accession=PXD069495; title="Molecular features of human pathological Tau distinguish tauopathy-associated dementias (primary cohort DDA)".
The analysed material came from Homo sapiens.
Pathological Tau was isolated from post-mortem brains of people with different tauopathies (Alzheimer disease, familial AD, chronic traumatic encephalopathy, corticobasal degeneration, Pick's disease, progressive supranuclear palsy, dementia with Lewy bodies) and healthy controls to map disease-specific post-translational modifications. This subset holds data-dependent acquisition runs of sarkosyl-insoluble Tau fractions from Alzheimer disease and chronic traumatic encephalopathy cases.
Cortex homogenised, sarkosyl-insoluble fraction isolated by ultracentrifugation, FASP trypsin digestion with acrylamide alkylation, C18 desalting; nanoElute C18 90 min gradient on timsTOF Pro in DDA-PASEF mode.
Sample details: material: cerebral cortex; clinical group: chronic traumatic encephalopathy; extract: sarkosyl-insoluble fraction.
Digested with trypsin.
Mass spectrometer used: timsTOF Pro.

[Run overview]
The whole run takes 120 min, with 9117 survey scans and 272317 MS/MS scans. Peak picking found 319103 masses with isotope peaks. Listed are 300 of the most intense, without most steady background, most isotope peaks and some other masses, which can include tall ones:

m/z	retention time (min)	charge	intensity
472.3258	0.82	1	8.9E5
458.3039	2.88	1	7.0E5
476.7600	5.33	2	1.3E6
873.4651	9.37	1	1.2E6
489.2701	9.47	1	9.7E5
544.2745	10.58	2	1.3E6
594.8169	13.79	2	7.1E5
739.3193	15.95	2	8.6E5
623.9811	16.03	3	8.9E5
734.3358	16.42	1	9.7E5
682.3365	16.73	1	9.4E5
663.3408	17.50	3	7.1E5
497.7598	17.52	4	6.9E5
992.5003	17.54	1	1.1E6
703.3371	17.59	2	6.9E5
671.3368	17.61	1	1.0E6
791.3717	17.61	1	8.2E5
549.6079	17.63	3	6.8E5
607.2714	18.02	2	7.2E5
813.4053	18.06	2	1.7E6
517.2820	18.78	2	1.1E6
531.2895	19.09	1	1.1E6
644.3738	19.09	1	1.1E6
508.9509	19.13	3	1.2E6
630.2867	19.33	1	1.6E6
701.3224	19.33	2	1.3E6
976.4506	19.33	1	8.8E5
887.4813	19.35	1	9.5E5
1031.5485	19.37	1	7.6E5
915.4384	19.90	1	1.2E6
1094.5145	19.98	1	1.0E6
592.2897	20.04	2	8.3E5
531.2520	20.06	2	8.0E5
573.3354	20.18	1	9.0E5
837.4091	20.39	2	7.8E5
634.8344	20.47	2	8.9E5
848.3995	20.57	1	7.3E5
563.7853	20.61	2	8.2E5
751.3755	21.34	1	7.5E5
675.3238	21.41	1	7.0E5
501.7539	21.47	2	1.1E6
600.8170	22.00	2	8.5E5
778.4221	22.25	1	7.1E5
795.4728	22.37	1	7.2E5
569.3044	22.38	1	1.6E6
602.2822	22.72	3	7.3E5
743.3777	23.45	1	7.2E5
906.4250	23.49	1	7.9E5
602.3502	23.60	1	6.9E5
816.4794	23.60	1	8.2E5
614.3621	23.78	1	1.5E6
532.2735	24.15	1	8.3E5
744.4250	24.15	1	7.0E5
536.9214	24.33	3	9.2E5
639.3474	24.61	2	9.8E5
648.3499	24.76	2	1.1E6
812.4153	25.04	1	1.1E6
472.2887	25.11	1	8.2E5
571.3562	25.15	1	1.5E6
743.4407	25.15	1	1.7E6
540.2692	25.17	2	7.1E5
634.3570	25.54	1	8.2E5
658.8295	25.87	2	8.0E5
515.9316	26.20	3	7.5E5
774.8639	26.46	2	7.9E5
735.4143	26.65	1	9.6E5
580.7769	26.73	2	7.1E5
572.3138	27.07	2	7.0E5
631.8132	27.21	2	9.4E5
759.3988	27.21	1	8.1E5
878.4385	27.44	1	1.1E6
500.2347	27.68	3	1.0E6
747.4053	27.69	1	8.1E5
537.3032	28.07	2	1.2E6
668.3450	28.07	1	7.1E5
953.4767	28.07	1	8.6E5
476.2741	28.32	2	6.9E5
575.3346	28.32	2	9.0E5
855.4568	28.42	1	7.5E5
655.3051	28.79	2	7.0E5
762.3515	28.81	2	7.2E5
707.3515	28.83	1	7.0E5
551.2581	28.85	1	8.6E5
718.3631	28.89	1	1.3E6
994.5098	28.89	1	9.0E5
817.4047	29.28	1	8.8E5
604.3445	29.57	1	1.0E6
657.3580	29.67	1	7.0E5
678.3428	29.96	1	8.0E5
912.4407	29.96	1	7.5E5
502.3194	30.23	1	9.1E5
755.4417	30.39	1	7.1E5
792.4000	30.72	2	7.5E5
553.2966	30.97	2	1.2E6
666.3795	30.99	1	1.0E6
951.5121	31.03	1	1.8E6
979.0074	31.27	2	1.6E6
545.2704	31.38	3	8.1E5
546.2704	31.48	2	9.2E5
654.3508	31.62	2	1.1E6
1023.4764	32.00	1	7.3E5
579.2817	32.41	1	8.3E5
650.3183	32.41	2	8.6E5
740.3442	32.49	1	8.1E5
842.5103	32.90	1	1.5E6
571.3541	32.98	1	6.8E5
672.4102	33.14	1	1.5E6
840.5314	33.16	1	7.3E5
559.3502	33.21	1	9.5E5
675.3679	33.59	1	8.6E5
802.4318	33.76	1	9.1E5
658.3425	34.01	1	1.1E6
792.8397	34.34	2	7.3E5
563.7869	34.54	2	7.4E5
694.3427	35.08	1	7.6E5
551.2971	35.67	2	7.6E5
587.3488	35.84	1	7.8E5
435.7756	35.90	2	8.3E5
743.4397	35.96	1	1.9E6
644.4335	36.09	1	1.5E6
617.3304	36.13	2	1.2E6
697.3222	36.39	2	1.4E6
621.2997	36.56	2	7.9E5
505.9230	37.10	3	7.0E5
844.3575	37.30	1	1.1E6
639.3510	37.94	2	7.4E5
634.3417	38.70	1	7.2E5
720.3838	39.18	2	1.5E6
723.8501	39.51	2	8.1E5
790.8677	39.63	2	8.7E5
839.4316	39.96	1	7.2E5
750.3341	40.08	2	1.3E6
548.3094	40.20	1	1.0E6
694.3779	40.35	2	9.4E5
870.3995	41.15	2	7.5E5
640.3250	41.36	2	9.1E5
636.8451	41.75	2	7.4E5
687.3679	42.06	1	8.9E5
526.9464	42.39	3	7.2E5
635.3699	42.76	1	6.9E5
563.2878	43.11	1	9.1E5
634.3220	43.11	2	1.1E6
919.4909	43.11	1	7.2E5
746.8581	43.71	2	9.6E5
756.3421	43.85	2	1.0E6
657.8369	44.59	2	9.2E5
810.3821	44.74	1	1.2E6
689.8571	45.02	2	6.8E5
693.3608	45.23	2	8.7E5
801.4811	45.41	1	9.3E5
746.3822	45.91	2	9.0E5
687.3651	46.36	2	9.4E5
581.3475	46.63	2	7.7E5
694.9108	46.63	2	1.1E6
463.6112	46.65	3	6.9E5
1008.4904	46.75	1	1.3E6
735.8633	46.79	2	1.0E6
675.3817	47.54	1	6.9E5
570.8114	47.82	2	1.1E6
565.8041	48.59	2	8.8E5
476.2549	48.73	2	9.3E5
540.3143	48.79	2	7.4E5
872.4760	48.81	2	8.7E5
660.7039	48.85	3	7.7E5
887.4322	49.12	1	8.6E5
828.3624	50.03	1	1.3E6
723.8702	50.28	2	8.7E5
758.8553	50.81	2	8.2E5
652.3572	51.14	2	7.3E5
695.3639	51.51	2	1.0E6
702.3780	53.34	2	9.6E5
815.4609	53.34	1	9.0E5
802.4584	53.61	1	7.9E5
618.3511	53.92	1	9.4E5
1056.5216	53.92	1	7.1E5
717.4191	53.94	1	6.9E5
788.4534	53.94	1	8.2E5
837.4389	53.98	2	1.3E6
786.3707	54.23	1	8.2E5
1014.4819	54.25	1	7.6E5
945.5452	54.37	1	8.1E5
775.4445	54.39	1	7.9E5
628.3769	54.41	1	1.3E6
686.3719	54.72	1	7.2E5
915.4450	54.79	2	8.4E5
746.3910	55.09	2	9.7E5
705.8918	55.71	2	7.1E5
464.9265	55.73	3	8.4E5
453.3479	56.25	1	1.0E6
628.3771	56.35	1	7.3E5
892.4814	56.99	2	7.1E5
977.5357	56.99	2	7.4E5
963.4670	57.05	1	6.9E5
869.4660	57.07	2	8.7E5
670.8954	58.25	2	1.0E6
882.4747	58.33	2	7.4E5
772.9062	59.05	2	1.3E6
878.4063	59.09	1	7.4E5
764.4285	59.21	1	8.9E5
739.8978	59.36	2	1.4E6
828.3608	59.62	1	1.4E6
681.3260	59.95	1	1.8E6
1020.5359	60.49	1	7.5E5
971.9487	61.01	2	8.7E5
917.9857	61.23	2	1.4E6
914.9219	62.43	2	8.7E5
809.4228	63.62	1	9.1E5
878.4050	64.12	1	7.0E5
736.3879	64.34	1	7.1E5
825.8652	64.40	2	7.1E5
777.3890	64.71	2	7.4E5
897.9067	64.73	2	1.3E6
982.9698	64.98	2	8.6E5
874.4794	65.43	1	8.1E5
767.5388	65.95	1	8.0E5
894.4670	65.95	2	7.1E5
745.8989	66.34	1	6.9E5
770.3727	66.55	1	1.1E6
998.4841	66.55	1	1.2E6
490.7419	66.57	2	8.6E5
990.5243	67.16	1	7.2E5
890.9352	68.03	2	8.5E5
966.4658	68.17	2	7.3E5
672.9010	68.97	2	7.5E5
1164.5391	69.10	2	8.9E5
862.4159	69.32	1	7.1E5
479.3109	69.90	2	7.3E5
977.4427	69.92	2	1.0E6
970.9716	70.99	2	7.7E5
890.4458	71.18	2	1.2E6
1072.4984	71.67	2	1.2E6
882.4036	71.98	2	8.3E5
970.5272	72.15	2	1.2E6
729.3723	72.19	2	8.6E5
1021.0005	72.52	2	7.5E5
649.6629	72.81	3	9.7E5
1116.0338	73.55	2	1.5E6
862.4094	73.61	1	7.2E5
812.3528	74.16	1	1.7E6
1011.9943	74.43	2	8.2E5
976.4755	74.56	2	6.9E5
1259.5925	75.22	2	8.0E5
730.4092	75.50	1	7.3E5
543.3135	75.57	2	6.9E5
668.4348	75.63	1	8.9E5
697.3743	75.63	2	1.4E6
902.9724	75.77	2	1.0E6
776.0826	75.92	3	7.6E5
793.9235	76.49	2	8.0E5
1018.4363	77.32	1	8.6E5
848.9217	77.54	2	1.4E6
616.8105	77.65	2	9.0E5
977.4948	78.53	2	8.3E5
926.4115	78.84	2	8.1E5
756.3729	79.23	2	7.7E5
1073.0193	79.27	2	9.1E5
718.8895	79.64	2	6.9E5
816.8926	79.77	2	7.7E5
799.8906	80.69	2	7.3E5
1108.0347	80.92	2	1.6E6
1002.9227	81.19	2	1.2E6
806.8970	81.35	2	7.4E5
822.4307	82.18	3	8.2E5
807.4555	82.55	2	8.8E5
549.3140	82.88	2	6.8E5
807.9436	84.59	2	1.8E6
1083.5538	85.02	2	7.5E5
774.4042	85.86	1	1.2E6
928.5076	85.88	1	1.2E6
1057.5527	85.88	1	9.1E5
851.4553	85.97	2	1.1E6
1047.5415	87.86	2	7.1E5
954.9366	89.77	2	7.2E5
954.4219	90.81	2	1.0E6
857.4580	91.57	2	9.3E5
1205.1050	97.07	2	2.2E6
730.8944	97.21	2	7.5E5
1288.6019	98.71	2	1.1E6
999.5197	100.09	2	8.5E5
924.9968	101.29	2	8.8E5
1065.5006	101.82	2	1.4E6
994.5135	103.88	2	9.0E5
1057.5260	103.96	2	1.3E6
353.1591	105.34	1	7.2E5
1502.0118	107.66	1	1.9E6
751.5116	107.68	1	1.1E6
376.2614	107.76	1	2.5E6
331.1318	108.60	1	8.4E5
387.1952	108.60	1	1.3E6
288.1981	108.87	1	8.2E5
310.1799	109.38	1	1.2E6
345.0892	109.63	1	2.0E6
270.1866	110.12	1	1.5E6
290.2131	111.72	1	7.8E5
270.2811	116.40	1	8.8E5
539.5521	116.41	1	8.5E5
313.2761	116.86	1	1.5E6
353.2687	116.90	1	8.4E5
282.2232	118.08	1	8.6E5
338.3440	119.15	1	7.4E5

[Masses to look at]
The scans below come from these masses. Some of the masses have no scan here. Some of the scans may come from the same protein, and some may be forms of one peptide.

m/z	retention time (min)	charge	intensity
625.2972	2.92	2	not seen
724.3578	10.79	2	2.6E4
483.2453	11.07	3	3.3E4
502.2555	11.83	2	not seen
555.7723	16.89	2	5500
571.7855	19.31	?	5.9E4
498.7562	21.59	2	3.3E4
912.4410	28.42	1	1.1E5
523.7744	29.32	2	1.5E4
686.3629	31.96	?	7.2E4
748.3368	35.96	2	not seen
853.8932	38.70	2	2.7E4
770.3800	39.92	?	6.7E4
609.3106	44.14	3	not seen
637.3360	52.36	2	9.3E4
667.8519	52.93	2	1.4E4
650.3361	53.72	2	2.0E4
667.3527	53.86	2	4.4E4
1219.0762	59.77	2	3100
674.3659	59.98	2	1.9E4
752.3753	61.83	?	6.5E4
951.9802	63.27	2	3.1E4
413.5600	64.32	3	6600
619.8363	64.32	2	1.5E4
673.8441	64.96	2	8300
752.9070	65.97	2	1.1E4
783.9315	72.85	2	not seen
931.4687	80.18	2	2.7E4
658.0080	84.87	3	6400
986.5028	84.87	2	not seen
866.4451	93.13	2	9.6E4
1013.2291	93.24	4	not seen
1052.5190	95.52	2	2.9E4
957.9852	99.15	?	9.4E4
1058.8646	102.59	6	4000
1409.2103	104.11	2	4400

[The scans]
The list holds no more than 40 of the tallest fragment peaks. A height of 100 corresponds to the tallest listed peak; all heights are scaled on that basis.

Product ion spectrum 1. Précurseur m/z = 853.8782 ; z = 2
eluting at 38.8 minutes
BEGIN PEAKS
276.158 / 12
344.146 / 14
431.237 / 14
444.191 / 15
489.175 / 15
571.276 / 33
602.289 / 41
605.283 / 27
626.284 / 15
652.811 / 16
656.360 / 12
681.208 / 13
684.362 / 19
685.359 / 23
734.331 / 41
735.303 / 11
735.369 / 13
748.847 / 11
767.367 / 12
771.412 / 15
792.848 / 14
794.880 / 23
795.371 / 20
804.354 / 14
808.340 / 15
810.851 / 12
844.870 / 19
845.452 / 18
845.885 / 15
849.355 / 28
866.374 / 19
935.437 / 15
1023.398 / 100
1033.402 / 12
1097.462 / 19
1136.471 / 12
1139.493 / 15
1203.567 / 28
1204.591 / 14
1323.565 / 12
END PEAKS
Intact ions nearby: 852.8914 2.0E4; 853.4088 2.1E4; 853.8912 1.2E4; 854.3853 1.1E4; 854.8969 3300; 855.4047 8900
What each peak is:
* 344.146 = internal LDD
* 431.237 = y4
* 489.175 = internal EC(pam)QG
* 571.276 = b5
* 605.283 = y5
* 656.360 = a6
* 684.362 = b6
* 734.331 = y6
* 804.354 = y13++
* 844.870 = parent-H2O++
* 849.355 = y7
* 1023.398 = y8
* 1136.471 = y9
Assignment: VLDDQLC(pam)DEC(pam)QGAR, near certain, 99%

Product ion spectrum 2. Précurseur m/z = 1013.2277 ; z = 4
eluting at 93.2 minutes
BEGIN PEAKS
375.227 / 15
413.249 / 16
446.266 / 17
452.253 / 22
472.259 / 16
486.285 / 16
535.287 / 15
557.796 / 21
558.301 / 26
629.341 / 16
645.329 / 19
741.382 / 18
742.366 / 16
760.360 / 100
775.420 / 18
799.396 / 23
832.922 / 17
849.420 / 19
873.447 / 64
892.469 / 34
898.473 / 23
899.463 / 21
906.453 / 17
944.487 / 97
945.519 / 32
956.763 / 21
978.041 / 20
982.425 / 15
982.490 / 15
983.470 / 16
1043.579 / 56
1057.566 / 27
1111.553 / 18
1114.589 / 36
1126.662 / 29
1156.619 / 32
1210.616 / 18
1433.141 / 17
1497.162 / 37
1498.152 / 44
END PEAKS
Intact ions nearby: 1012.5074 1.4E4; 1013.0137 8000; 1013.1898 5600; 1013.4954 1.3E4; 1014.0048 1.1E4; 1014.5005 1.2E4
What each peak is:
* 873.447 = b8
* 944.487 = b9
* 1057.566 = b10
* 1114.589 = b11
* 1497.162 = y25++
Assignment: M(ox)LDEGVIVALGSDFNPNAYC(pam)FSMPMVM(ox)HLAC(pam)VNMR, long shot, 20%; else M(ox)LDEGVIVALGSDFNPNAYC(pam)FSMPM(ox)VMHLAC(pam)VNMR, long shot, 10%; else M(ox)LDEGVIVALGSDFNPNAYC(pam)FSM(ox)PMVMHLAC(pam)VNMR, long shot, 10%
The peaks do not settle the modification site.

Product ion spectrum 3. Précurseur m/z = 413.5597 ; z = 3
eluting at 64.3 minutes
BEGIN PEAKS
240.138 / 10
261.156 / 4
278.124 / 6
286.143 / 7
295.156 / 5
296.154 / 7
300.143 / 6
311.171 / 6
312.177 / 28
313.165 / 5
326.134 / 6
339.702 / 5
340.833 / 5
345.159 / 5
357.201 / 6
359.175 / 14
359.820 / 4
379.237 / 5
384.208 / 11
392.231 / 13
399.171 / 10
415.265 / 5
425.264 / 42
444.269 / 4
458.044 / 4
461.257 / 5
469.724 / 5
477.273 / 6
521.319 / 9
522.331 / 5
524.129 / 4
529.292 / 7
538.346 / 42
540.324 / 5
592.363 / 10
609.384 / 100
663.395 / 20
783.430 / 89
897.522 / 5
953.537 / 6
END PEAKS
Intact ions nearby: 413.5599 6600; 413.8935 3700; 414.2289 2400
What each peak is:
* 286.143 = b3
* 295.156 = y2-NH3
* 312.177 = y2
* 345.159 = internal GLC(pam)
* 359.175 = internal LC(pam)A
* 425.264 = y3
* 477.273 = y8++
* 521.319 = y4-NH3
* 538.346 = y4
* 592.363 = y5-NH3
* 609.384 = y5
* 783.430 = y6
* 953.537 = y8
Assignment: DGLGLC(pam)ALIHR, near certain, 99%

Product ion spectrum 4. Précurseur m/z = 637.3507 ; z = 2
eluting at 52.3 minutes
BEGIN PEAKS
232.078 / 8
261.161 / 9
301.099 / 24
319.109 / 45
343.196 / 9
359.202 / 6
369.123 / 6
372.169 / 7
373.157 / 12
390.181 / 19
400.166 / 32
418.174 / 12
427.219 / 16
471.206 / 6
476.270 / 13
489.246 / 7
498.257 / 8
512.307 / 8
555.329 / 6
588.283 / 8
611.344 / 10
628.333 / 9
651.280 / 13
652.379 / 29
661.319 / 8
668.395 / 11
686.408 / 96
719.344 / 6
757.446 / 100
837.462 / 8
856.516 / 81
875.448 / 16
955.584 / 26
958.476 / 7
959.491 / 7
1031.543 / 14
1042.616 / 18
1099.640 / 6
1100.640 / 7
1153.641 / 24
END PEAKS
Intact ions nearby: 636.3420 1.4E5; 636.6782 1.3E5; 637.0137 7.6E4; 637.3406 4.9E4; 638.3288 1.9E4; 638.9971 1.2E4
What each peak is:
* 232.078 = b2
* 301.099 = b3-H2O
* 319.109 = b3
* 343.196 = internal GSVV
* 390.181 = a4
* 400.166 = b4-H2O
* 418.174 = b4
* 427.219 = internal PITD
* 476.270 = y4
* 588.283 = b6
* 628.333 = parent-H2O++
* 668.395 = y6-H2O
* 686.408 = y6
* 757.446 = y7
* 856.516 = y8
* 955.584 = y9
* 1042.616 = y10
* 1099.640 = y11
* 1100.640 = y11 iso1
Assignment: C(pam)GSVVAPITDLK, near certain, 99%

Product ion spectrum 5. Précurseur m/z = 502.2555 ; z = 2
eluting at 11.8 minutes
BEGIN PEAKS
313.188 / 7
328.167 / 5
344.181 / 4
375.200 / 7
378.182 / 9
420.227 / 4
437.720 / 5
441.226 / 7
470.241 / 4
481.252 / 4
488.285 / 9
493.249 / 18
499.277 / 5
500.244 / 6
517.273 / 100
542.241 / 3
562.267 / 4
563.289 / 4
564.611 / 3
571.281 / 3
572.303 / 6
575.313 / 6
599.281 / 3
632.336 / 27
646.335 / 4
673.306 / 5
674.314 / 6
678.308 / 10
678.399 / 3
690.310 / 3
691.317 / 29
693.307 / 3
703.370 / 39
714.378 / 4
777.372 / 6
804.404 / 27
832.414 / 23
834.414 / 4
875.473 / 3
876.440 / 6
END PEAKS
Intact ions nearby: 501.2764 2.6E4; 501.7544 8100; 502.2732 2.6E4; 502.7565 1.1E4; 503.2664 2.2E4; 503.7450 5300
What each peak is:
* 313.188 = b3
* 493.249 = parent-H2O++
* 500.244 = y5-NH3
* 517.273 = y5
* 673.306 = y6-H2O
* 691.317 = y6
* 804.404 = y7
Assignment: QALC(pam)PGSTR, near certain, 99%
Likely interfering peptide: ATEAGSLEAR (2+), giving y3 375.200, y4 488.285, y5 575.313, y6 632.336, y7 703.370, y8 832.414

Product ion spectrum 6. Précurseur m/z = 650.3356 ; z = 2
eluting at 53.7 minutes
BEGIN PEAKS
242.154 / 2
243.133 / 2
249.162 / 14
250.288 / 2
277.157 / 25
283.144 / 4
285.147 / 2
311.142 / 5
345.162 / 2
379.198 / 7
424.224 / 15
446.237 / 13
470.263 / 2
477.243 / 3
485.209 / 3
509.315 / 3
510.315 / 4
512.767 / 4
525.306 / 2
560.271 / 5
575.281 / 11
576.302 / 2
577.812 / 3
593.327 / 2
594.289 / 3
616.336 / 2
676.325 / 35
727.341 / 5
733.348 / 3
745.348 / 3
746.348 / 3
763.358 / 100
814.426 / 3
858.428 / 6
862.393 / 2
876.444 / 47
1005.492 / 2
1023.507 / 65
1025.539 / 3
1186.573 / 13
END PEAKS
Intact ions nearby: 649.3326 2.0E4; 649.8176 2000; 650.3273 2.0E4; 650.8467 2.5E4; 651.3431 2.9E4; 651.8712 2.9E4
What each peak is:
* 249.162 = a2
* 277.157 = b2
* 283.144 = internal YF-CO
* 311.142 = internal YF
* 424.224 = b3
* 446.237 = y4
* 575.281 = y5
* 676.325 = y6
* 745.348 = y7-H2O
* 763.358 = y7
* 858.428 = y8-H2O
* 876.444 = y8
* 1005.492 = y9-H2O
* 1023.507 = y9
* 1186.573 = y10
Assignment: IYFLSTESSPR, near certain, 99%

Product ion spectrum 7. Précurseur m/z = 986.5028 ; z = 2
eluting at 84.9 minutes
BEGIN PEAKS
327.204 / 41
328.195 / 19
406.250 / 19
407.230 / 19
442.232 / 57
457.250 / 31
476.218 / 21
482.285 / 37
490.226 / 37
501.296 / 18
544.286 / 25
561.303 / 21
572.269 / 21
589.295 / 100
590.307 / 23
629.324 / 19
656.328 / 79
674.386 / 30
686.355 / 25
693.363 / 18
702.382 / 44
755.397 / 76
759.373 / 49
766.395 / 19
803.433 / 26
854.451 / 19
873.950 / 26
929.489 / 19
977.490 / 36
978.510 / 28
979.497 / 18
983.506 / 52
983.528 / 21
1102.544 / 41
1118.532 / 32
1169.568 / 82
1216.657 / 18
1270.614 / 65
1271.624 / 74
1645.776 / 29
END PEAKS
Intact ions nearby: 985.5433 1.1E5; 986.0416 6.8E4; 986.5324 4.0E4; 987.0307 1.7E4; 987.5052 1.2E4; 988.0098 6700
What each peak is:
* 327.204 = b3
* 328.195 = y3-NH3
* 442.232 = b4
* 482.285 = y4
* 561.303 = a5
* 572.269 = b5-NH3
* 589.295 = b5
* 656.328 = y5
* 674.386 = a6
* 702.382 = b6
* 755.397 = y6
* 803.433 = b7
* 854.451 = y7
* 929.489 = y16++
* 977.490 = parent-H2O++
* 983.506 = y8
* 1118.532 = b10
* 1169.568 = y10
* 1270.614 = y11
* 1271.624 = y11 iso1
* 1645.776 = y14
Assignment: NLVDFLTGEEVVC(pam)HVAR, near certain, 99%

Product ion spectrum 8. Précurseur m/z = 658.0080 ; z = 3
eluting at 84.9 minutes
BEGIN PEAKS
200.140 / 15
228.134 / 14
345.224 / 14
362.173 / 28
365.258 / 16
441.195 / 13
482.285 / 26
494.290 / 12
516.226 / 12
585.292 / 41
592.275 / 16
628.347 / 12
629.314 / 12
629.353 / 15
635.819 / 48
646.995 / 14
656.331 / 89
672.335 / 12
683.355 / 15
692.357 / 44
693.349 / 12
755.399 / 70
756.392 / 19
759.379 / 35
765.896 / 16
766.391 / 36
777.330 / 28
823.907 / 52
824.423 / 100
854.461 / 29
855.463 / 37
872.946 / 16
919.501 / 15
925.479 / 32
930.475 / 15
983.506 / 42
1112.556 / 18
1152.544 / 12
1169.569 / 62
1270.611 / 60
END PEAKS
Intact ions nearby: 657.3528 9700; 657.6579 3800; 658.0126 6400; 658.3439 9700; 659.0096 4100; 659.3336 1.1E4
Same neutral mass as scan 7, in a different charge state and at about the same time. The peaks in common include that scan's y4, y5, y6, y7, y8, y10 and y11.
What each peak is:
* 200.140 = a2
* 228.134 = b2
* 345.224 = y3
* 362.173 = internal VDF
* 482.285 = y4
* 585.292 = y10++
* 635.819 = y11++
* 656.331 = y5
* 683.355 = y12-H2O++
* 692.357 = y12++
* 755.399 = y6
* 765.896 = y13++
* 854.461 = y7
* 872.946 = y15++
* 983.506 = y8
* 1112.556 = y9
* 1152.544 = y10-NH3
* 1169.569 = y10
* 1270.611 = y11
Assignment: NLVDFLTGEEVVC(pam)HVAR, near certain, 99%

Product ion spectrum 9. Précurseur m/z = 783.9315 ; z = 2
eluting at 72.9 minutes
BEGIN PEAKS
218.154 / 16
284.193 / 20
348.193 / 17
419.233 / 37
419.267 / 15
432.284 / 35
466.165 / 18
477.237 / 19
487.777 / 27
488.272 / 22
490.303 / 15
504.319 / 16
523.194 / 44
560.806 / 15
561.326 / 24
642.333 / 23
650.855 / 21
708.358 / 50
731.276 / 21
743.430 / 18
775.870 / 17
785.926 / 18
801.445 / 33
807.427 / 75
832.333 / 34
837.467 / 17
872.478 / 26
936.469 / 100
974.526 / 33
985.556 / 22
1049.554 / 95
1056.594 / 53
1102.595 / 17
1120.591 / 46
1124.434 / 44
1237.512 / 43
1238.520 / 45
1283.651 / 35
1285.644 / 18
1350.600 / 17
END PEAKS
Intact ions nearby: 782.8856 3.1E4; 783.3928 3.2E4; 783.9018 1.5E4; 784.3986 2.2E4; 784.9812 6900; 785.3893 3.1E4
What each peak is:
* 284.193 = b3
* 348.193 = internal ALY
* 432.284 = y4
* 477.237 = internal YALE
* 560.806 = y10++
* 561.326 = y5
* 642.333 = y11++
* 708.358 = y6
* 743.430 = y7-CH4SO
* 807.427 = y7
* 936.469 = y8
* 985.556 = y9-CH4SO
* 1049.554 = y9
* 1056.594 = y10-CH4SO
* 1102.595 = y10-H2O
* 1120.591 = y10
* 1283.651 = y11
Assignment: VALYALEVM(ox)ESVVK, near certain, 99%

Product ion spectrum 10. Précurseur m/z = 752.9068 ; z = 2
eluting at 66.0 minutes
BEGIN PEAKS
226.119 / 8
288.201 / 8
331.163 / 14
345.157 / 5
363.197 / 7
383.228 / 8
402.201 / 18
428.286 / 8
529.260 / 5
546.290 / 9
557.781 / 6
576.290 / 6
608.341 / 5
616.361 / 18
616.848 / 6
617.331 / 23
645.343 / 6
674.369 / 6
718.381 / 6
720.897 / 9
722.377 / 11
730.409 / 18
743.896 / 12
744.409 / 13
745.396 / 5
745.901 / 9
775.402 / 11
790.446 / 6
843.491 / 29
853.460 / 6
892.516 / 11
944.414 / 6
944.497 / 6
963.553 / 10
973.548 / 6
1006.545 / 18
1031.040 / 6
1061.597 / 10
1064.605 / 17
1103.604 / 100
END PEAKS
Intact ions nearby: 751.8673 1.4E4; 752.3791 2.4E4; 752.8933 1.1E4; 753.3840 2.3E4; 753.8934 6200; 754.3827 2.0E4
What each peak is:
* 288.201 = y2
* 331.163 = internal SDK
* 402.201 = b4
* 529.260 = y4-NH3
* 546.290 = y4
* 616.361 = y10++
* 617.331 = y5
* 730.409 = y6
* 743.896 = parent-H2O++
* 775.402 = b7
* 843.491 = y7
* 1006.545 = y8
* 1103.604 = y9
Assignment: ASDKPYILAEELR, near certain, 99%

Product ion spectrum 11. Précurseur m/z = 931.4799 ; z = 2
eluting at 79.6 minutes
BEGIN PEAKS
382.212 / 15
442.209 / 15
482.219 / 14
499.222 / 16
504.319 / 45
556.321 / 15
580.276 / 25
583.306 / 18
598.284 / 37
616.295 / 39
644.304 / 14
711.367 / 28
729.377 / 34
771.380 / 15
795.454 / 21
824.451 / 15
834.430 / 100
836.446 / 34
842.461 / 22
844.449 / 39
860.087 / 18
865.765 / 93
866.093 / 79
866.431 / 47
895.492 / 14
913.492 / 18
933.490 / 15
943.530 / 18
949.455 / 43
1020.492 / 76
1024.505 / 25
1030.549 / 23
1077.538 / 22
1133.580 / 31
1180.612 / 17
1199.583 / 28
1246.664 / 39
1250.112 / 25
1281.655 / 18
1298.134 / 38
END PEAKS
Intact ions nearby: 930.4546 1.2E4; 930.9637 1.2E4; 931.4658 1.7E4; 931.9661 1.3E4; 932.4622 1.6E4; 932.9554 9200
What each peak is:
* 499.222 = b5-H2O
* 598.284 = b6-H2O
* 616.295 = b6
* 711.367 = b7-H2O
* 729.377 = b7
* 824.451 = b8-H2O
* 834.430 = y6
* 842.461 = b8
* 895.492 = b9-H2O
* 913.492 = b9
* 949.455 = y7
* 1020.492 = y8
* 1133.580 = y9
* 1246.664 = y10
Assignment: EQATSVLLADPC(pam)FQLR, very likely, 90%

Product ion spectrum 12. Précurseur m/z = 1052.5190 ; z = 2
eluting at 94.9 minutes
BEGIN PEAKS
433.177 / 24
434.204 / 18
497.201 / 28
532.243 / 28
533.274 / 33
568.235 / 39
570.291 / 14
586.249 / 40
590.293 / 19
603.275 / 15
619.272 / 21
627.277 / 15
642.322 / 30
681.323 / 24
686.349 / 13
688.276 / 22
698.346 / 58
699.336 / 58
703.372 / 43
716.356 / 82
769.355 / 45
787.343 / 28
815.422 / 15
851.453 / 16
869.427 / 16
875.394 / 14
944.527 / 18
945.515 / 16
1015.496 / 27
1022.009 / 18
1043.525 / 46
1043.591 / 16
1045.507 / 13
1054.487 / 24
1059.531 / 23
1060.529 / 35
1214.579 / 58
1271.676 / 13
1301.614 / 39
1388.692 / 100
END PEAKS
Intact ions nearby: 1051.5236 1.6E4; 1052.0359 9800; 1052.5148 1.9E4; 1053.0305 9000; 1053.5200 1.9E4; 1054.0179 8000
What each peak is:
* 532.243 = b6
* 586.249 = b7-NH3
* 603.275 = b7
* 698.346 = b8-H2O
* 699.336 = b8-NH3
* 716.356 = b8
* 769.355 = y6
* 1015.496 = y8
* 1043.525 = parent-H2O++
* 1388.692 = y11
Assignment: QSGGTTALPLYFVGLYC(pam)DK, very likely, 90%
Likely interfering peptide: DSVMVSWSPPVASFDYYR (2+), giving b4 433.177, b6 619.272, y10 1214.579, y11 1301.614

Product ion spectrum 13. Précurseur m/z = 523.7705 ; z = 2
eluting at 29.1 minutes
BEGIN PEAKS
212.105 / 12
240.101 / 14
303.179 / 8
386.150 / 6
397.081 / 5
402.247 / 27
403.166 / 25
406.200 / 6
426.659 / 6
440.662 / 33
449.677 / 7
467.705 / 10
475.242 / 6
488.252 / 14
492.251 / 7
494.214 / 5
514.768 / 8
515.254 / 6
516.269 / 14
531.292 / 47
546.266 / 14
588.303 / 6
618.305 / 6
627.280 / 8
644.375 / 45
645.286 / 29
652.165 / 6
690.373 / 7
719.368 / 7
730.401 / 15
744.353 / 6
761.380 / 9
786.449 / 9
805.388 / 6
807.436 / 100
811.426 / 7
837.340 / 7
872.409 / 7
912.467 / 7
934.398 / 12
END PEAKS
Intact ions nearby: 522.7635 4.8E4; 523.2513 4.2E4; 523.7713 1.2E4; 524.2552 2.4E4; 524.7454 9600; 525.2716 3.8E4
What each peak is:
* 212.105 = a2
* 240.101 = b2
* 303.179 = y2
* 402.247 = y3
* 403.166 = b3
* 406.200 = internal YLE
* 514.768 = parent-H2O++
* 515.254 = parent-NH3++
* 531.292 = y4
* 627.280 = b5-H2O
* 644.375 = y5
* 645.286 = b5
* 744.353 = b6
* 807.436 = y6
* 872.409 = b7
Assignment: QE(-h2o)YLEVQR, very likely, 85%

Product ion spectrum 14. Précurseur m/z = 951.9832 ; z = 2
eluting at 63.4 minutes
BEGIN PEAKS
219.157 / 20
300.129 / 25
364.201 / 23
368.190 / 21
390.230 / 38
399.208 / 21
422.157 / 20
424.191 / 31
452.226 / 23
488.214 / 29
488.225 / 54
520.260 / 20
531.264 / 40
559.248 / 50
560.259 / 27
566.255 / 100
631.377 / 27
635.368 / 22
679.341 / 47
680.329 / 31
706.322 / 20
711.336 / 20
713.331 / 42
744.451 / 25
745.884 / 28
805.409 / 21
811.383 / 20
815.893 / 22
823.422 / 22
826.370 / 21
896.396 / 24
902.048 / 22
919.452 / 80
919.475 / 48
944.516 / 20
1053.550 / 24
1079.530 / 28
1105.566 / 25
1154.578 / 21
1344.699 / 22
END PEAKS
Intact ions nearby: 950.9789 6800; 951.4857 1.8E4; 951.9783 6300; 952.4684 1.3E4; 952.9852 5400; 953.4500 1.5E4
What each peak is: none
Assignment: unassigned

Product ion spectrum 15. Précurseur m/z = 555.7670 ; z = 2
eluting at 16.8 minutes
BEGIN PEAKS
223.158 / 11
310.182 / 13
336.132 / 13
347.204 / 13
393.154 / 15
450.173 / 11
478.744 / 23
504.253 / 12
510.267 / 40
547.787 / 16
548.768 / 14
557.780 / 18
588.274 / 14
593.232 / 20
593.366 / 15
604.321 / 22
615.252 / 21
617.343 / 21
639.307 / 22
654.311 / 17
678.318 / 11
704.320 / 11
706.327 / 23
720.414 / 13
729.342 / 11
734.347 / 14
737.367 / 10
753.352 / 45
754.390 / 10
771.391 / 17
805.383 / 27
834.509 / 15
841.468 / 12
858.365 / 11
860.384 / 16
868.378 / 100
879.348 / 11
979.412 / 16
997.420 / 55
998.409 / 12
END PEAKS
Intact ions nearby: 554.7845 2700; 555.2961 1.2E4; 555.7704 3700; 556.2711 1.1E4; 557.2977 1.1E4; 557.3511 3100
What each peak is:
* 729.342 = b6
* 868.378 = y7
* 979.412 = b8
* 997.420 = y8
Assignment: LEELDESYI, very likely, 95%

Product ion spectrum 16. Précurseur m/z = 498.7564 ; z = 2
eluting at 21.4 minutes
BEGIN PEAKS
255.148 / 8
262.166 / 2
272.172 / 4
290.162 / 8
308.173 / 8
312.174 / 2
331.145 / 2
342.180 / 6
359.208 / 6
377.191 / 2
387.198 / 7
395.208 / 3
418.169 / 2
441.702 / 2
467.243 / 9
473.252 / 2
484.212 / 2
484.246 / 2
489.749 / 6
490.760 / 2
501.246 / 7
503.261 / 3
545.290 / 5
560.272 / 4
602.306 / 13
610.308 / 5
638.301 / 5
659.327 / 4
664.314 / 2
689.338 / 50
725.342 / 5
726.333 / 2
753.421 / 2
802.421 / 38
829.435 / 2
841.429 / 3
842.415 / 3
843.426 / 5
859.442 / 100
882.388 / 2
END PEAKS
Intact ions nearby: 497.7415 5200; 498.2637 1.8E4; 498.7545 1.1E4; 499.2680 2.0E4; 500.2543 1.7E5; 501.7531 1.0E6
What each peak is:
* 255.148 = y2-NH3
* 272.172 = y2
* 342.180 = y3-NH3
* 359.208 = y3
* 489.749 = parent-H2O++
* 501.246 = internal KTC(pam)P
* 638.301 = b5
* 725.342 = b6
* 841.429 = y7-H2O
* 842.415 = y7-NH3
* 859.442 = y7
Assignment: HKTC(pam)PSPR, likely, 65%

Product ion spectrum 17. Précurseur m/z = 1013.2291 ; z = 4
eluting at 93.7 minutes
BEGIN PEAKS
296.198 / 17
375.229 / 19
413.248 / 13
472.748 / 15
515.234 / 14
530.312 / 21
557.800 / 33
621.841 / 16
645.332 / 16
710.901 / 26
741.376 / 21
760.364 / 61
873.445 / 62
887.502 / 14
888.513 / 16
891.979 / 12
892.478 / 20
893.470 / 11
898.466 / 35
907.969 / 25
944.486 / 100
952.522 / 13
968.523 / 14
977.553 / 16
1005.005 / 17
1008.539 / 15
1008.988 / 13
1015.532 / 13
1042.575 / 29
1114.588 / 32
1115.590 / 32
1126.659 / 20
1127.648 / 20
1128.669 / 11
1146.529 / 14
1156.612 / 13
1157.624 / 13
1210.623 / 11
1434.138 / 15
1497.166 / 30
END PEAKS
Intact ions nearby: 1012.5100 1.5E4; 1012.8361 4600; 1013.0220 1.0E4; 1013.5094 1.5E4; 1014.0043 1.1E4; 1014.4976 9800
What each peak is:
* 873.445 = b8
* 944.486 = b9
* 1114.588 = b11
* 1115.590 = b11 iso1
* 1497.166 = y25++
Assignment: M(ox)LDEGVIVALGSDFNPNAYC(pam)FSMPMVM(ox)HLAC(pam)VNMR, long shot, 15%; else M(ox)LDEGVIVALGSDFNPNAYC(pam)FSMPM(ox)VMHLAC(pam)VNMR, long shot, 10%; else M(ox)LDEGVIVALGSDFNPNAYC(pam)FSM(ox)PMVMHLAC(pam)VNMR, long shot, 10%; else M(ox)LDEGVIVALGSDFNPNAYC(pam)FSMPMVMHLAC(pam)VNM(ox)R, long shot, 5%
The peaks do not settle the modification site.

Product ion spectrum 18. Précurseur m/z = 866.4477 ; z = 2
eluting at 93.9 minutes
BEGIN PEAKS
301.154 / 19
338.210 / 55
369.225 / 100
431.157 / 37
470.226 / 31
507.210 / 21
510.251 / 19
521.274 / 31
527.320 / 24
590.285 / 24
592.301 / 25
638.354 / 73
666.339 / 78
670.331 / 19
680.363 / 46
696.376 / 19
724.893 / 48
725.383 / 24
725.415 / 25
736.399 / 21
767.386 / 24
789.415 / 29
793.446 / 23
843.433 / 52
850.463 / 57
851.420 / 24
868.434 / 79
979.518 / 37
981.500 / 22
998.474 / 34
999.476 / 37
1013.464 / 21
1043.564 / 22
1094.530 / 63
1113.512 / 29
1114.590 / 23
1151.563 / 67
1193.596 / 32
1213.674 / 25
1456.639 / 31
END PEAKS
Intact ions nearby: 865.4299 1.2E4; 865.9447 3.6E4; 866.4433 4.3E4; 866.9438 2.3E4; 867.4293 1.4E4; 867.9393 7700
What each peak is:
* 301.154 = internal SNV
* 338.210 = b3
* 521.274 = b5-H2O
* 638.354 = b6
* 680.363 = y5
* 793.446 = y6
* 850.463 = y7
* 979.518 = y8
* 1094.530 = y9
* 1193.596 = y10
Assignment: (pyro)-ELLSNVDEGIYQLEK, likely, 70%

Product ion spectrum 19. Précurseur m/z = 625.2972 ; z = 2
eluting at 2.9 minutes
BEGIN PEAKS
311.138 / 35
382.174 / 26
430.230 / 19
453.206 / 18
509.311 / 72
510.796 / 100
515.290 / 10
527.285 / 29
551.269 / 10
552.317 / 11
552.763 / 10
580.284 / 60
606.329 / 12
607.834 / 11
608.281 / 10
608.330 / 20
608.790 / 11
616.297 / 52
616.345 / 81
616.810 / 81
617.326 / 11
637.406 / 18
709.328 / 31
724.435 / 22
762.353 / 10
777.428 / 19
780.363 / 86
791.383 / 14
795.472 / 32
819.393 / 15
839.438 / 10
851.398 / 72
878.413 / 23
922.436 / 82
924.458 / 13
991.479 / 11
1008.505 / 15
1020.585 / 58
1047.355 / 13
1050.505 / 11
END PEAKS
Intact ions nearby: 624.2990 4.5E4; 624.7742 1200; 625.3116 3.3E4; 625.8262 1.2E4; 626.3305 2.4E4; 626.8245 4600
What each peak is:
* 311.138 = b3-NH3
* 382.174 = b4-NH3
* 453.206 = b5-NH3
* 552.763 = y11-NH3++
* 580.284 = y5
* 616.297 = parent-H2O++
* 709.328 = y6
* 762.353 = y7-H2O
* 780.363 = y7
* 851.398 = y8
* 922.436 = y9
* 1050.505 = y10
Assignment: QAQAAAEGGYQR, near certain, 99%
Likely interfering peptide: QTPQASKPPAPK (2+), giving y5 509.311, y6 637.406, y7 724.435, y8 795.472, y10 1020.585

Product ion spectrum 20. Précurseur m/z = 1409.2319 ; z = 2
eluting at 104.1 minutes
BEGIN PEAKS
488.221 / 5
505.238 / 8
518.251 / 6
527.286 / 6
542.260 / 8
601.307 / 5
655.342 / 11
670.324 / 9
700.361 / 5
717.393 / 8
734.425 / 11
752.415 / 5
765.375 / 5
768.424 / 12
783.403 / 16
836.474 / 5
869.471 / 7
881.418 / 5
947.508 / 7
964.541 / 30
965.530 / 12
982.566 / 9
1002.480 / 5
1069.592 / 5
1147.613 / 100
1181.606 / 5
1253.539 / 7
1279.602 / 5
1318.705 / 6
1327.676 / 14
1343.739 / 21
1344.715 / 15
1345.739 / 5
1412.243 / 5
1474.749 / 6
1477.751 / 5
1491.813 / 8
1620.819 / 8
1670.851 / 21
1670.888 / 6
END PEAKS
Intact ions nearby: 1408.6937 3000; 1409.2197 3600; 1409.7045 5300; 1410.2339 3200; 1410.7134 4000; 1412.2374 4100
What each peak is:
* 505.238 = internal QQTF
* 527.286 = b5
* 542.260 = y4
* 655.342 = b6
* 670.324 = y5
* 768.424 = b7
* 783.403 = y6
* 869.471 = b8
* 964.541 = b9-H2O
* 965.530 = b9-NH3
* 982.566 = b9
* 1069.592 = b10
* 1147.613 = y10
* 1181.606 = b11-NH3
* 1327.676 = b12
* 1343.739 = y12
* 1474.749 = b13
* 1670.851 = b15
Assignment: NLAVEQLTLSEEFPVPPAVLQQTFF, near certain, 99%

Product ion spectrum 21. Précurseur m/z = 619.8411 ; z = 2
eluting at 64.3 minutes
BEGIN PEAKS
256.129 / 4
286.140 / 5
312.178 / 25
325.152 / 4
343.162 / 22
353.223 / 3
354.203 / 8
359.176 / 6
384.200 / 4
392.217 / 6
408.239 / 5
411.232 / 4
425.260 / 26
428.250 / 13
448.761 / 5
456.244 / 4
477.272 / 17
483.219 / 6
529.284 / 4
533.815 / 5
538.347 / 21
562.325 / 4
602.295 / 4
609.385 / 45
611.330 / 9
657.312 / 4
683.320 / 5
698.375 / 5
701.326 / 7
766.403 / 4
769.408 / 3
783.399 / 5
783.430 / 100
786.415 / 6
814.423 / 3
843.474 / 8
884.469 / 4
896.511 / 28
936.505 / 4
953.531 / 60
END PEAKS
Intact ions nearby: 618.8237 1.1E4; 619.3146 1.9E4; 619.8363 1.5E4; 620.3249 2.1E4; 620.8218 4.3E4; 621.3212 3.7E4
The same neutral mass as scan 3, in a different charge state and at about the same time. The peaks in common include that scan's b3, y2, y3, y4, y5, y6, y8 and y8++.
What each peak is:
* 286.140 = b3
* 312.178 = y2
* 325.152 = b4-H2O
* 343.162 = b4
* 359.176 = internal LC(pam)A
* 392.217 = y6++
* 408.239 = y3-NH3
* 425.260 = y3
* 428.250 = a5
* 448.761 = y7++
* 456.244 = b5
* 477.272 = y8++
* 533.815 = y9++
* 538.347 = y4
* 562.325 = y10++
* 609.385 = y5
* 611.330 = parent-NH3++
* 683.320 = b7-H2O
* 701.326 = b7
* 766.403 = y6-NH3
* 783.430 = y6
* 896.511 = y7
* 936.505 = y8-NH3
* 953.531 = y8
Assignment: DGLGLC(pam)ALIHR, near certain, 99%

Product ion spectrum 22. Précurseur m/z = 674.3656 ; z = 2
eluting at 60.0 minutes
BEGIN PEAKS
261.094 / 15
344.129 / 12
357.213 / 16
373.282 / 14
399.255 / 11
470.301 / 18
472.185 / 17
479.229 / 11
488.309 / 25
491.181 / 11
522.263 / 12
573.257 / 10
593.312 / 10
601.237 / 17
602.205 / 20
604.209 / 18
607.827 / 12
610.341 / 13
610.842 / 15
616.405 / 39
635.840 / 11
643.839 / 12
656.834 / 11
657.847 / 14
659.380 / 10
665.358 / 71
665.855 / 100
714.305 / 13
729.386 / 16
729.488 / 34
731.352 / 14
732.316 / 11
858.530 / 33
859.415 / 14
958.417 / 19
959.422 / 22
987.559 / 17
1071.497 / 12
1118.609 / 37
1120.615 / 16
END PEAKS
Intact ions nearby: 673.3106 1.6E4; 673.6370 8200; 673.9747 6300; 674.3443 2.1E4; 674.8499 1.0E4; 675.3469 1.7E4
What each peak is:
* 344.129 = b3-NH3
* 357.213 = internal LKD
* 373.282 = y3
* 470.301 = y4-H2O
* 472.185 = b4-H2O
* 488.309 = y4
* 491.181 = internal TMEE
* 610.341 = y10++
* 610.842 = y10++ iso1
* 616.405 = y5
* 665.358 = parent-H2O++
* 665.855 = parent-NH3++
* 729.488 = y6
* 858.530 = y7
* 958.417 = b8-NH3
* 959.422 = b8-NH3 iso1
* 1071.497 = b9-NH3
* 1118.609 = y9
Assignment: QTMEELKDLLK, near certain, 99%

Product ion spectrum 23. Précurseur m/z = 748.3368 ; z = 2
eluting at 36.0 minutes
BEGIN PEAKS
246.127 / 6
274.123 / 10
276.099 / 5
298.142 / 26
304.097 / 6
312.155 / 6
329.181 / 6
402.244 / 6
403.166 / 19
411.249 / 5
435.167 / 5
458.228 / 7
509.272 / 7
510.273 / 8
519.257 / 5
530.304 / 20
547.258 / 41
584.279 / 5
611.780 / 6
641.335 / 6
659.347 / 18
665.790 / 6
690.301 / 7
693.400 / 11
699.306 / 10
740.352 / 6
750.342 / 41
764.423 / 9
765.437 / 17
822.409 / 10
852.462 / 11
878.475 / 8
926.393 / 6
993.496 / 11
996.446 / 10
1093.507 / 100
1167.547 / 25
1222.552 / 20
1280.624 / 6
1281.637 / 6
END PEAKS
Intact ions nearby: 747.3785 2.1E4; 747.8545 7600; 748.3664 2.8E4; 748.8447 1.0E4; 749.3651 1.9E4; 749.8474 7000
What each peak is:
* 246.127 = a2
* 274.123 = b2
* 276.099 = internal C(pam)E-CO
* 304.097 = internal C(pam)E
* 402.244 = y3
* 403.166 = b3
* 435.167 = internal PC(pam)Y
* 530.304 = y4
* 547.258 = y8++
* 611.780 = y9++
* 641.335 = y5-H2O
* 659.347 = y5
* 822.409 = y6
* 1093.507 = y8
* 1222.552 = y9
Assignment: VC(pam)EPC(pam)YEQLNR, near certain, 99%

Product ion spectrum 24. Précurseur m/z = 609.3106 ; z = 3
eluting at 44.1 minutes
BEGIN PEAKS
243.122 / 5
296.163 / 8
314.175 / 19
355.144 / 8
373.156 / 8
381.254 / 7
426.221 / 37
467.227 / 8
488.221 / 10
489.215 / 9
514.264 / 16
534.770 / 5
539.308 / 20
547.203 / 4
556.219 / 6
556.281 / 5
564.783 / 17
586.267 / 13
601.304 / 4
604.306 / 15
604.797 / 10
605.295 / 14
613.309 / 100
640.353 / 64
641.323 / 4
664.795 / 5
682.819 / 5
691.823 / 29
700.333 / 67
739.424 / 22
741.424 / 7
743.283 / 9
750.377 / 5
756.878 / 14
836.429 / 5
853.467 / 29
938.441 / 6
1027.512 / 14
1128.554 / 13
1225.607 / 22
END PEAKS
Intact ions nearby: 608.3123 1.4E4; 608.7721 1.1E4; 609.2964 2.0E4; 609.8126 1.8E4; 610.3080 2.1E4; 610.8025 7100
What each peak is:
* 296.163 = b3-H2O
* 314.175 = b3
* 355.144 = internal C(pam)PT-H2O
* 373.156 = internal C(pam)PT
* 426.221 = y3
* 489.215 = internal TC(pam)NV
* 514.264 = y8++
* 539.308 = y4
* 547.203 = internal C(pam)PTC(pam)
* 564.783 = y9++
* 586.267 = internal PTC(pam)NV
* 601.304 = b5
* 604.306 = y10-H2O++
* 604.797 = y10-NH3++
* 605.295 = y10-NH3++ iso1
* 613.309 = y10++
* 640.353 = y5
* 691.823 = y11-NH3++
* 700.333 = y11++
* 739.424 = y6
* 756.878 = y12++
* 836.429 = y7-NH3
* 853.467 = y7
* 1027.512 = y8
* 1128.554 = y9
* 1225.607 = y10
Assignment: EALIC(pam)PTC(pam)NVTIHNR, near certain, 99%

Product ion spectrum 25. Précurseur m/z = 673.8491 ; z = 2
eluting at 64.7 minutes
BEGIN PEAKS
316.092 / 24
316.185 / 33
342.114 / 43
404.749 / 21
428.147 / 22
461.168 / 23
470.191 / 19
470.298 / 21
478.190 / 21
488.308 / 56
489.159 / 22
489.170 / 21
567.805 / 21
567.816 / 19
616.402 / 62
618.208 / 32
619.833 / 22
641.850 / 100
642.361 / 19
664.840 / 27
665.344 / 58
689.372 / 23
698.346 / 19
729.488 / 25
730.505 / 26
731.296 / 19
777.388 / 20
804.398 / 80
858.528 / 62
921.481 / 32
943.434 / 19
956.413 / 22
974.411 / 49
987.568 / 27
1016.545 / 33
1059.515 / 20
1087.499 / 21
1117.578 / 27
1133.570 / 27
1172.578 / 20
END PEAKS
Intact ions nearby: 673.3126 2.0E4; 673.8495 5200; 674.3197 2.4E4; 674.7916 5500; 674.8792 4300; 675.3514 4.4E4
Against scan 22, the neutral mass is about 1.03 Da lighter. The peaks in common include that scan's y4, y5, y6 and y7.
What each peak is:
* 342.114 = b3-H2O
* 461.168 = a4
* 470.298 = y4-H2O
* 488.308 = y4
* 489.170 = b4
* 567.805 = y9++
* 616.402 = y5
* 618.208 = b5
* 641.850 = parent-CH4SO++
* 664.840 = parent-H2O++
* 729.488 = y6
* 731.296 = b6
* 858.528 = y7
* 956.413 = b8-H2O
* 974.411 = b8
* 987.568 = y8
* 1087.499 = b9
* 1117.578 = y9-NH3
Assignment: (pyro)-QTM(ox)EELKDLLK, near certain, 99%

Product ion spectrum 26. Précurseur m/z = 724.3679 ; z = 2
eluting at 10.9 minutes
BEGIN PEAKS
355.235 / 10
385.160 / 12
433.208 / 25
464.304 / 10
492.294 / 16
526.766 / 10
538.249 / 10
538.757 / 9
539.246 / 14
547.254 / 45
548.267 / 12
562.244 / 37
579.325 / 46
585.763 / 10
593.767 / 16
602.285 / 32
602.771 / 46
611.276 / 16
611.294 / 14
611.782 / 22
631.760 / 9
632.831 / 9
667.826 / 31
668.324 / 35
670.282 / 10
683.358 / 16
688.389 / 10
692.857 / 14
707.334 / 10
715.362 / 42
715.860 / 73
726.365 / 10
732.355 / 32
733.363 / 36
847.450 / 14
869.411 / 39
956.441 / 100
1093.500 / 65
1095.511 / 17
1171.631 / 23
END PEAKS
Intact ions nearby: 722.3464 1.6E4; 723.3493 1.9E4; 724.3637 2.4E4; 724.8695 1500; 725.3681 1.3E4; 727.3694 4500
What each peak is:
* 355.235 = b3
* 433.208 = y3
* 492.294 = b4
* 538.249 = y9-H2O++
* 547.254 = y9++
* 562.244 = y4
* 579.325 = b5
* 602.285 = y10-H2O++
* 602.771 = y10-NH3++
* 611.276 = y10++
* 611.782 = y10++ iso1
* 667.826 = y11++
* 668.324 = y11++ iso1
* 715.362 = parent-H2O++
* 715.860 = parent-NH3++
* 732.355 = y6
* 869.411 = y7
* 956.441 = y8
* 1093.500 = y9
Assignment: ILQHSHGIEEER, near certain, 99%

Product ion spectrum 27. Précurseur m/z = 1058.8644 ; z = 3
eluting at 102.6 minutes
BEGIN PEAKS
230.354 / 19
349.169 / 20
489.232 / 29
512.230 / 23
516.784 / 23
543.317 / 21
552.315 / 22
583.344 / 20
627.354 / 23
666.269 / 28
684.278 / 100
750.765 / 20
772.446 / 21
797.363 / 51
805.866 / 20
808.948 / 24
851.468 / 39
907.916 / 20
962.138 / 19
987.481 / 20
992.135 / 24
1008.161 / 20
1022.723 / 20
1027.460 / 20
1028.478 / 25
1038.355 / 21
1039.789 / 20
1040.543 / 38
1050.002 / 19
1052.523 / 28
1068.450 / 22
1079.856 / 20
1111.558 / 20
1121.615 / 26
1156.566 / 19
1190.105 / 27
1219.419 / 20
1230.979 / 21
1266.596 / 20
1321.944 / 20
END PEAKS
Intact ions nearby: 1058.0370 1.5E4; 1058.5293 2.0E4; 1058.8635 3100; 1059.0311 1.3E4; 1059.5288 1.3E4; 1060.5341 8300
What each peak is:
* 349.169 = y2
* 512.230 = y3
* 583.344 = internal PLTVTA
* 666.269 = y5-H2O
* 684.278 = y5
* 797.363 = y6
* 1121.615 = b12
Assignment: IAGAPEPLTVTAPSLTIAEN(deam)MADLIDGYC(pam)R, toss-up, 45%; else IAGAPEPLTVTAPSLTIAENMADLIDGYC(pam)R isolated at M+1, long shot, 15%
The 1 Da shift has two readings: isotope or deamidation.

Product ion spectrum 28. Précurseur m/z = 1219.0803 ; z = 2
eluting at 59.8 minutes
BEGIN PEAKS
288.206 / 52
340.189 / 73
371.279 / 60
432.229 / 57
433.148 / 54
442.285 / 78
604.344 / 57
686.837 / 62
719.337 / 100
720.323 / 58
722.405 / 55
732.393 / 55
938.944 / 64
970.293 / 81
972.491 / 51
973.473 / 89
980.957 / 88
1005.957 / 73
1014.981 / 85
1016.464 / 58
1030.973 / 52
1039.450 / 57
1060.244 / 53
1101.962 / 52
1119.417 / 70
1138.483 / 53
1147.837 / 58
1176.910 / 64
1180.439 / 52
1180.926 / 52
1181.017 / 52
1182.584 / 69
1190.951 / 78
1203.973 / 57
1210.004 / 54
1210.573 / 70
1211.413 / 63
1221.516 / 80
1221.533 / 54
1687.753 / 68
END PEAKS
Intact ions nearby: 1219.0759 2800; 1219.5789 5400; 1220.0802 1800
What each peak is:
* 432.229 = y4
* 719.337 = y7
* 732.393 = b7-H2O
* 972.491 = y10
* 1210.573 = parent-NH3++
* 1687.753 = y18
Assignment: EPALPLEPDSGGNTSPGVTAN(deam)GEAR, toss-up, 60%

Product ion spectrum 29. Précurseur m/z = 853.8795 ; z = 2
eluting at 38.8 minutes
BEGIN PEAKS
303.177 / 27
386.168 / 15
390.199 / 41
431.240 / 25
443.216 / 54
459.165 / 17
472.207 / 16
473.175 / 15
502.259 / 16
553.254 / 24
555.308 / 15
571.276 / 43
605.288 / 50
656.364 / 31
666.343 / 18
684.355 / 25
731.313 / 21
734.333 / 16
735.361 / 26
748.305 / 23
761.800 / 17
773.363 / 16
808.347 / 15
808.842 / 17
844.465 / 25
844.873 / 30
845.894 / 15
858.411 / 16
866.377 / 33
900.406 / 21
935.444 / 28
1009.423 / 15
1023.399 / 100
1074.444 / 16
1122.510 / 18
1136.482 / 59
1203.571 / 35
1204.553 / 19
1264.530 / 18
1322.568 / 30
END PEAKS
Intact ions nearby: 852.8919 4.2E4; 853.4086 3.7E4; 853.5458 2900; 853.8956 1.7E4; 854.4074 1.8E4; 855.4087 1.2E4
Same precursor as scan 1 and at about the same time. Shared peaks include that scan's b5, b6, y4, y5, y6, y8 and y9.
What each peak is:
* 303.177 = y3
* 431.240 = y4
* 443.216 = b4
* 472.207 = internal LDDQ
* 553.254 = b5-H2O
* 571.276 = b5
* 605.288 = y5
* 656.364 = a6
* 666.343 = b6-H2O
* 684.355 = b6
* 734.333 = y6
* 844.873 = parent-H2O++
* 858.411 = b7
* 1023.399 = y8
* 1136.482 = y9
* 1264.530 = y10
Assignment: VLDDQLC(pam)DEC(pam)QGAR, near certain, 99%

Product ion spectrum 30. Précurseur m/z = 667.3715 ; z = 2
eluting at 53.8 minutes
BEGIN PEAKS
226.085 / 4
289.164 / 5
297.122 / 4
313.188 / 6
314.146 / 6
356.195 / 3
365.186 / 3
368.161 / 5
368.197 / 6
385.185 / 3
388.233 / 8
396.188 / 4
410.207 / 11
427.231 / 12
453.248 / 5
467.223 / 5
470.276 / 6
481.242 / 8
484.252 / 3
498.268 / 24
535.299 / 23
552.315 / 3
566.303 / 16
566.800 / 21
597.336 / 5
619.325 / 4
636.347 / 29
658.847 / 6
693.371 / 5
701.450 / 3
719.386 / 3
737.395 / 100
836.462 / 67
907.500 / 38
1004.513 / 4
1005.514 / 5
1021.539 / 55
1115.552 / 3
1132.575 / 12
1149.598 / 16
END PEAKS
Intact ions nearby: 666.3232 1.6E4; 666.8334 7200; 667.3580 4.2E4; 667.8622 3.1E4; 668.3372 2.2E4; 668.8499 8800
What each peak is:
* 289.164 = y2
* 313.188 = b3
* 314.146 = internal QNA
* 356.195 = internal LQN
* 388.233 = y3
* 410.207 = b4-NH3
* 427.231 = b4
* 470.276 = a5
* 481.242 = b5-NH3
* 498.268 = b5
* 535.299 = y4
* 566.303 = y10-H2O++
* 566.800 = y10-H2O++ iso1
* 597.336 = b6
* 619.325 = y5-NH3
* 636.347 = y5
* 658.847 = parent-NH3++
* 719.386 = y6-H2O
* 737.395 = y6
* 836.462 = y7
* 907.500 = y8
* 1004.513 = y9-NH3
* 1005.514 = y9-NH3 iso1
* 1021.539 = y9
* 1132.575 = y10-NH3
* 1149.598 = y10
Assignment: ALQNAVTTFVNR, near certain, 99%

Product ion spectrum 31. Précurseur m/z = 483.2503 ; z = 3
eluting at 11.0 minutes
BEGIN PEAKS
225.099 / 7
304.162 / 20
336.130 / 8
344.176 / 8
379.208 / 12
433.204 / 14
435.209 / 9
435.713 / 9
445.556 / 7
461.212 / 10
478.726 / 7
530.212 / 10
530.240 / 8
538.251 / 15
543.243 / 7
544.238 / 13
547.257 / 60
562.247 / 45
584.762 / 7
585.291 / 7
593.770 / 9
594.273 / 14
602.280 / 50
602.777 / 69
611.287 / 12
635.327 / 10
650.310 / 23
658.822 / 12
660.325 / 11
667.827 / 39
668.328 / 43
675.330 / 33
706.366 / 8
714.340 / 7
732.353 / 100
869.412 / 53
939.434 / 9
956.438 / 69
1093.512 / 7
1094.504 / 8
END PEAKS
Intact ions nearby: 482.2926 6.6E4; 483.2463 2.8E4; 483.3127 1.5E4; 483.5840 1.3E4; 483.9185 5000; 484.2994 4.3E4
Same neutral mass as scan 26, in a different charge state and at about the same time. The peaks in common include scan 26's y4, y6, y7, y8, y9, y9++, y10++ and y11++.
What each peak is:
* 225.099 = internal HS
* 304.162 = y2
* 379.208 = internal LQH
* 433.204 = y3
* 435.209 = y7++
* 435.713 = y7++ iso1
* 445.556 = y11+++
* 478.726 = y8++
* 538.251 = y9-H2O++
* 544.238 = y4-H2O
* 547.257 = y9++
* 562.247 = y4
* 602.280 = y10-H2O++
* 602.777 = y10-NH3++
* 611.287 = y10++
* 658.822 = y11-H2O++
* 667.827 = y11++
* 668.328 = y11++ iso1
* 675.330 = y5
* 714.340 = y6-H2O
* 732.353 = y6
* 869.412 = y7
* 956.438 = y8
* 1093.512 = y9
Assignment: ILQHSHGIEEER, near certain, 99%

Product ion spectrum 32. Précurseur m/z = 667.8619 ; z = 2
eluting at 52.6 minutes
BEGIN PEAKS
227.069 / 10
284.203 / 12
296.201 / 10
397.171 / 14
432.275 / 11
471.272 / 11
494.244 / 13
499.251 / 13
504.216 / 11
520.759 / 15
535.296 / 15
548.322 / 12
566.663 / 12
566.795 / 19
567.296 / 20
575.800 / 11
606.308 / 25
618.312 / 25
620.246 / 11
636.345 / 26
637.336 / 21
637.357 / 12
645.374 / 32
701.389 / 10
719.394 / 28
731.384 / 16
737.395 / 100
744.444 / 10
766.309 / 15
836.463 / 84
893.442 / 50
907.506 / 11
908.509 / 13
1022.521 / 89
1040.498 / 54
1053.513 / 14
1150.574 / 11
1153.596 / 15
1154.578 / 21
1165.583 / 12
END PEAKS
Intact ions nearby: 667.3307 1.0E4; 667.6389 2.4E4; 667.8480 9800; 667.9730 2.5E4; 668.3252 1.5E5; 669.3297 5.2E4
Against scan 30, the neutral mass is about 0.98 Da heavier. The peaks in common include scan 30's y4, y5, y6, y7 and y8. Moved by the same mass: that scan's b5 to 499.251, y9 to 1022.521, y10 to 1150.574.
What each peak is:
* 499.251 = b5
* 535.296 = y4
* 566.795 = y10-H2O++
* 567.296 = y10-H2O++ iso1
* 575.800 = y10++
* 636.345 = y5
* 719.394 = y6-H2O
* 737.395 = y6
* 836.463 = y7
* 907.506 = y8
* 1022.521 = y9
* 1150.574 = y10
Assignment: ALQN(deam)AVTTFVNR, near certain, 98%

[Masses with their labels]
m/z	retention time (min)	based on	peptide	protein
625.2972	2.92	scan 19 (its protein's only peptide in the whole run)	QAQAAAEGGYQR	NRSN1 (rests on one peptide)
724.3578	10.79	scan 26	ILQHSHGIEEER	ARHGEF2
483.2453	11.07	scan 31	ILQHSHGIEEER	ARHGEF2
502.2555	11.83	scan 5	QALC(pam)PGSTR	ARHGEF2
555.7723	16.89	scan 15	LEELDESYI	XPO6
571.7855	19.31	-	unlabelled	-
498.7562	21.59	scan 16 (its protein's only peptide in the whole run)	HKTC(pam)PSPR (uncertain)	RASGRP4, if the peptide is right (rests on one peptide)
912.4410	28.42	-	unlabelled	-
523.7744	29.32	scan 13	QE(-h2o)YLEVQR	HGS
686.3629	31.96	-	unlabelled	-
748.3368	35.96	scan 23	VC(pam)EPC(pam)YEQLNR	HGS
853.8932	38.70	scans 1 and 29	VLDDQLC(pam)DEC(pam)QGAR	CPEB4
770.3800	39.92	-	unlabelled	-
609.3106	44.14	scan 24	EALIC(pam)PTC(pam)NVTIHNR	ARHGEF2
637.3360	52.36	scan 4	C(pam)GSVVAPITDLK	DPP10
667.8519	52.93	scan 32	ALQN(deam)AVTTFVNR	HGS
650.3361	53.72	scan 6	IYFLSTESSPR	DPP10
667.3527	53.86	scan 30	ALQNAVTTFVNR	HGS
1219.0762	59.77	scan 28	EPALPLEPDSGGNTSPGVTAN(deam)GEAR (uncertain)	ARHGEF2, if the peptide is right
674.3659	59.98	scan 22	QTMEELKDLLK	HGS
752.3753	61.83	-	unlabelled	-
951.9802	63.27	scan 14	unlabelled	-
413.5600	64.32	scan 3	DGLGLC(pam)ALIHR	ACTN2
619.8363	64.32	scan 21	DGLGLC(pam)ALIHR	ACTN2
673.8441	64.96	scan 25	(pyro)-QTM(ox)EELKDLLK	HGS
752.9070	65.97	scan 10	ASDKPYILAEELR	ACTN2
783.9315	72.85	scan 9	VALYALEVM(ox)ESVVK	HGS
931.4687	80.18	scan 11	EQATSVLLADPC(pam)FQLR	RNF123
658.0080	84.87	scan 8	NLVDFLTGEEVVC(pam)HVAR	MRPL44
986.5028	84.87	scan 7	NLVDFLTGEEVVC(pam)HVAR	MRPL44
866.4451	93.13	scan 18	(pyro)-ELLSNVDEGIYQLEK (uncertain)	ARHGEF2, if the peptide is right
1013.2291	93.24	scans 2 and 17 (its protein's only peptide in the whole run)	M(ox)LDEGVIVALGSDFNPNAYC(pam)FSMPMVM(ox)HLAC(pam)VNMR (only a guess)	AMDHD1, if the peptide is right (rests on one peptide)
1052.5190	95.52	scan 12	QSGGTTALPLYFVGLYC(pam)DK	MRPL44
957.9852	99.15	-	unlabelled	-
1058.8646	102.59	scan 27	IAGAPEPLTVTAPSLTIAEN(deam)MADLIDGYC(pam)R (only a guess)	PTK2, if the peptide is right
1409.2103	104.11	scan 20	NLAVEQLTLSEEFPVPPAVLQQTFF	MRPL44

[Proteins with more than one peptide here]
- Scans 3, 10 and 21: 2 peptides of Alpha-actinin-2 (ACTN2, P35609). These scans cover residues 182-192 and 839-851 of its 894 residues.
- Scans 4 and 6: 2 peptides of Inactive dipeptidyl peptidase 10 (DPP10, Q8N608). These scans cover residues 438-448 and 670-681 of its 796 residues.
- Scans 5, 24, 26 and 31: 3 peptides of Rho guanine nucleotide exchange factor 2 (ARHGEF2, Q92974). These scans cover residues 64-78, 303-311 and 401-412 of its 986 residues. Scans 18 and 28 may belong here too.
- Scans 7, 8, 12 and 20: 3 peptides of Large ribosomal subunit protein mL44 (MRPL44, Q9H9J2). These scans cover residues 155-196 and 260-278 of its 332 residues.
- Scans 9, 13, 22, 23, 25, 30 and 32: 5 peptides of Hepatocyte growth factor-regulated tyrosine kinase substrate (HGS, O14964). These scans cover residues 60-73, 87-97, 211-221, 411-422 and 522-529 of its 777 residues.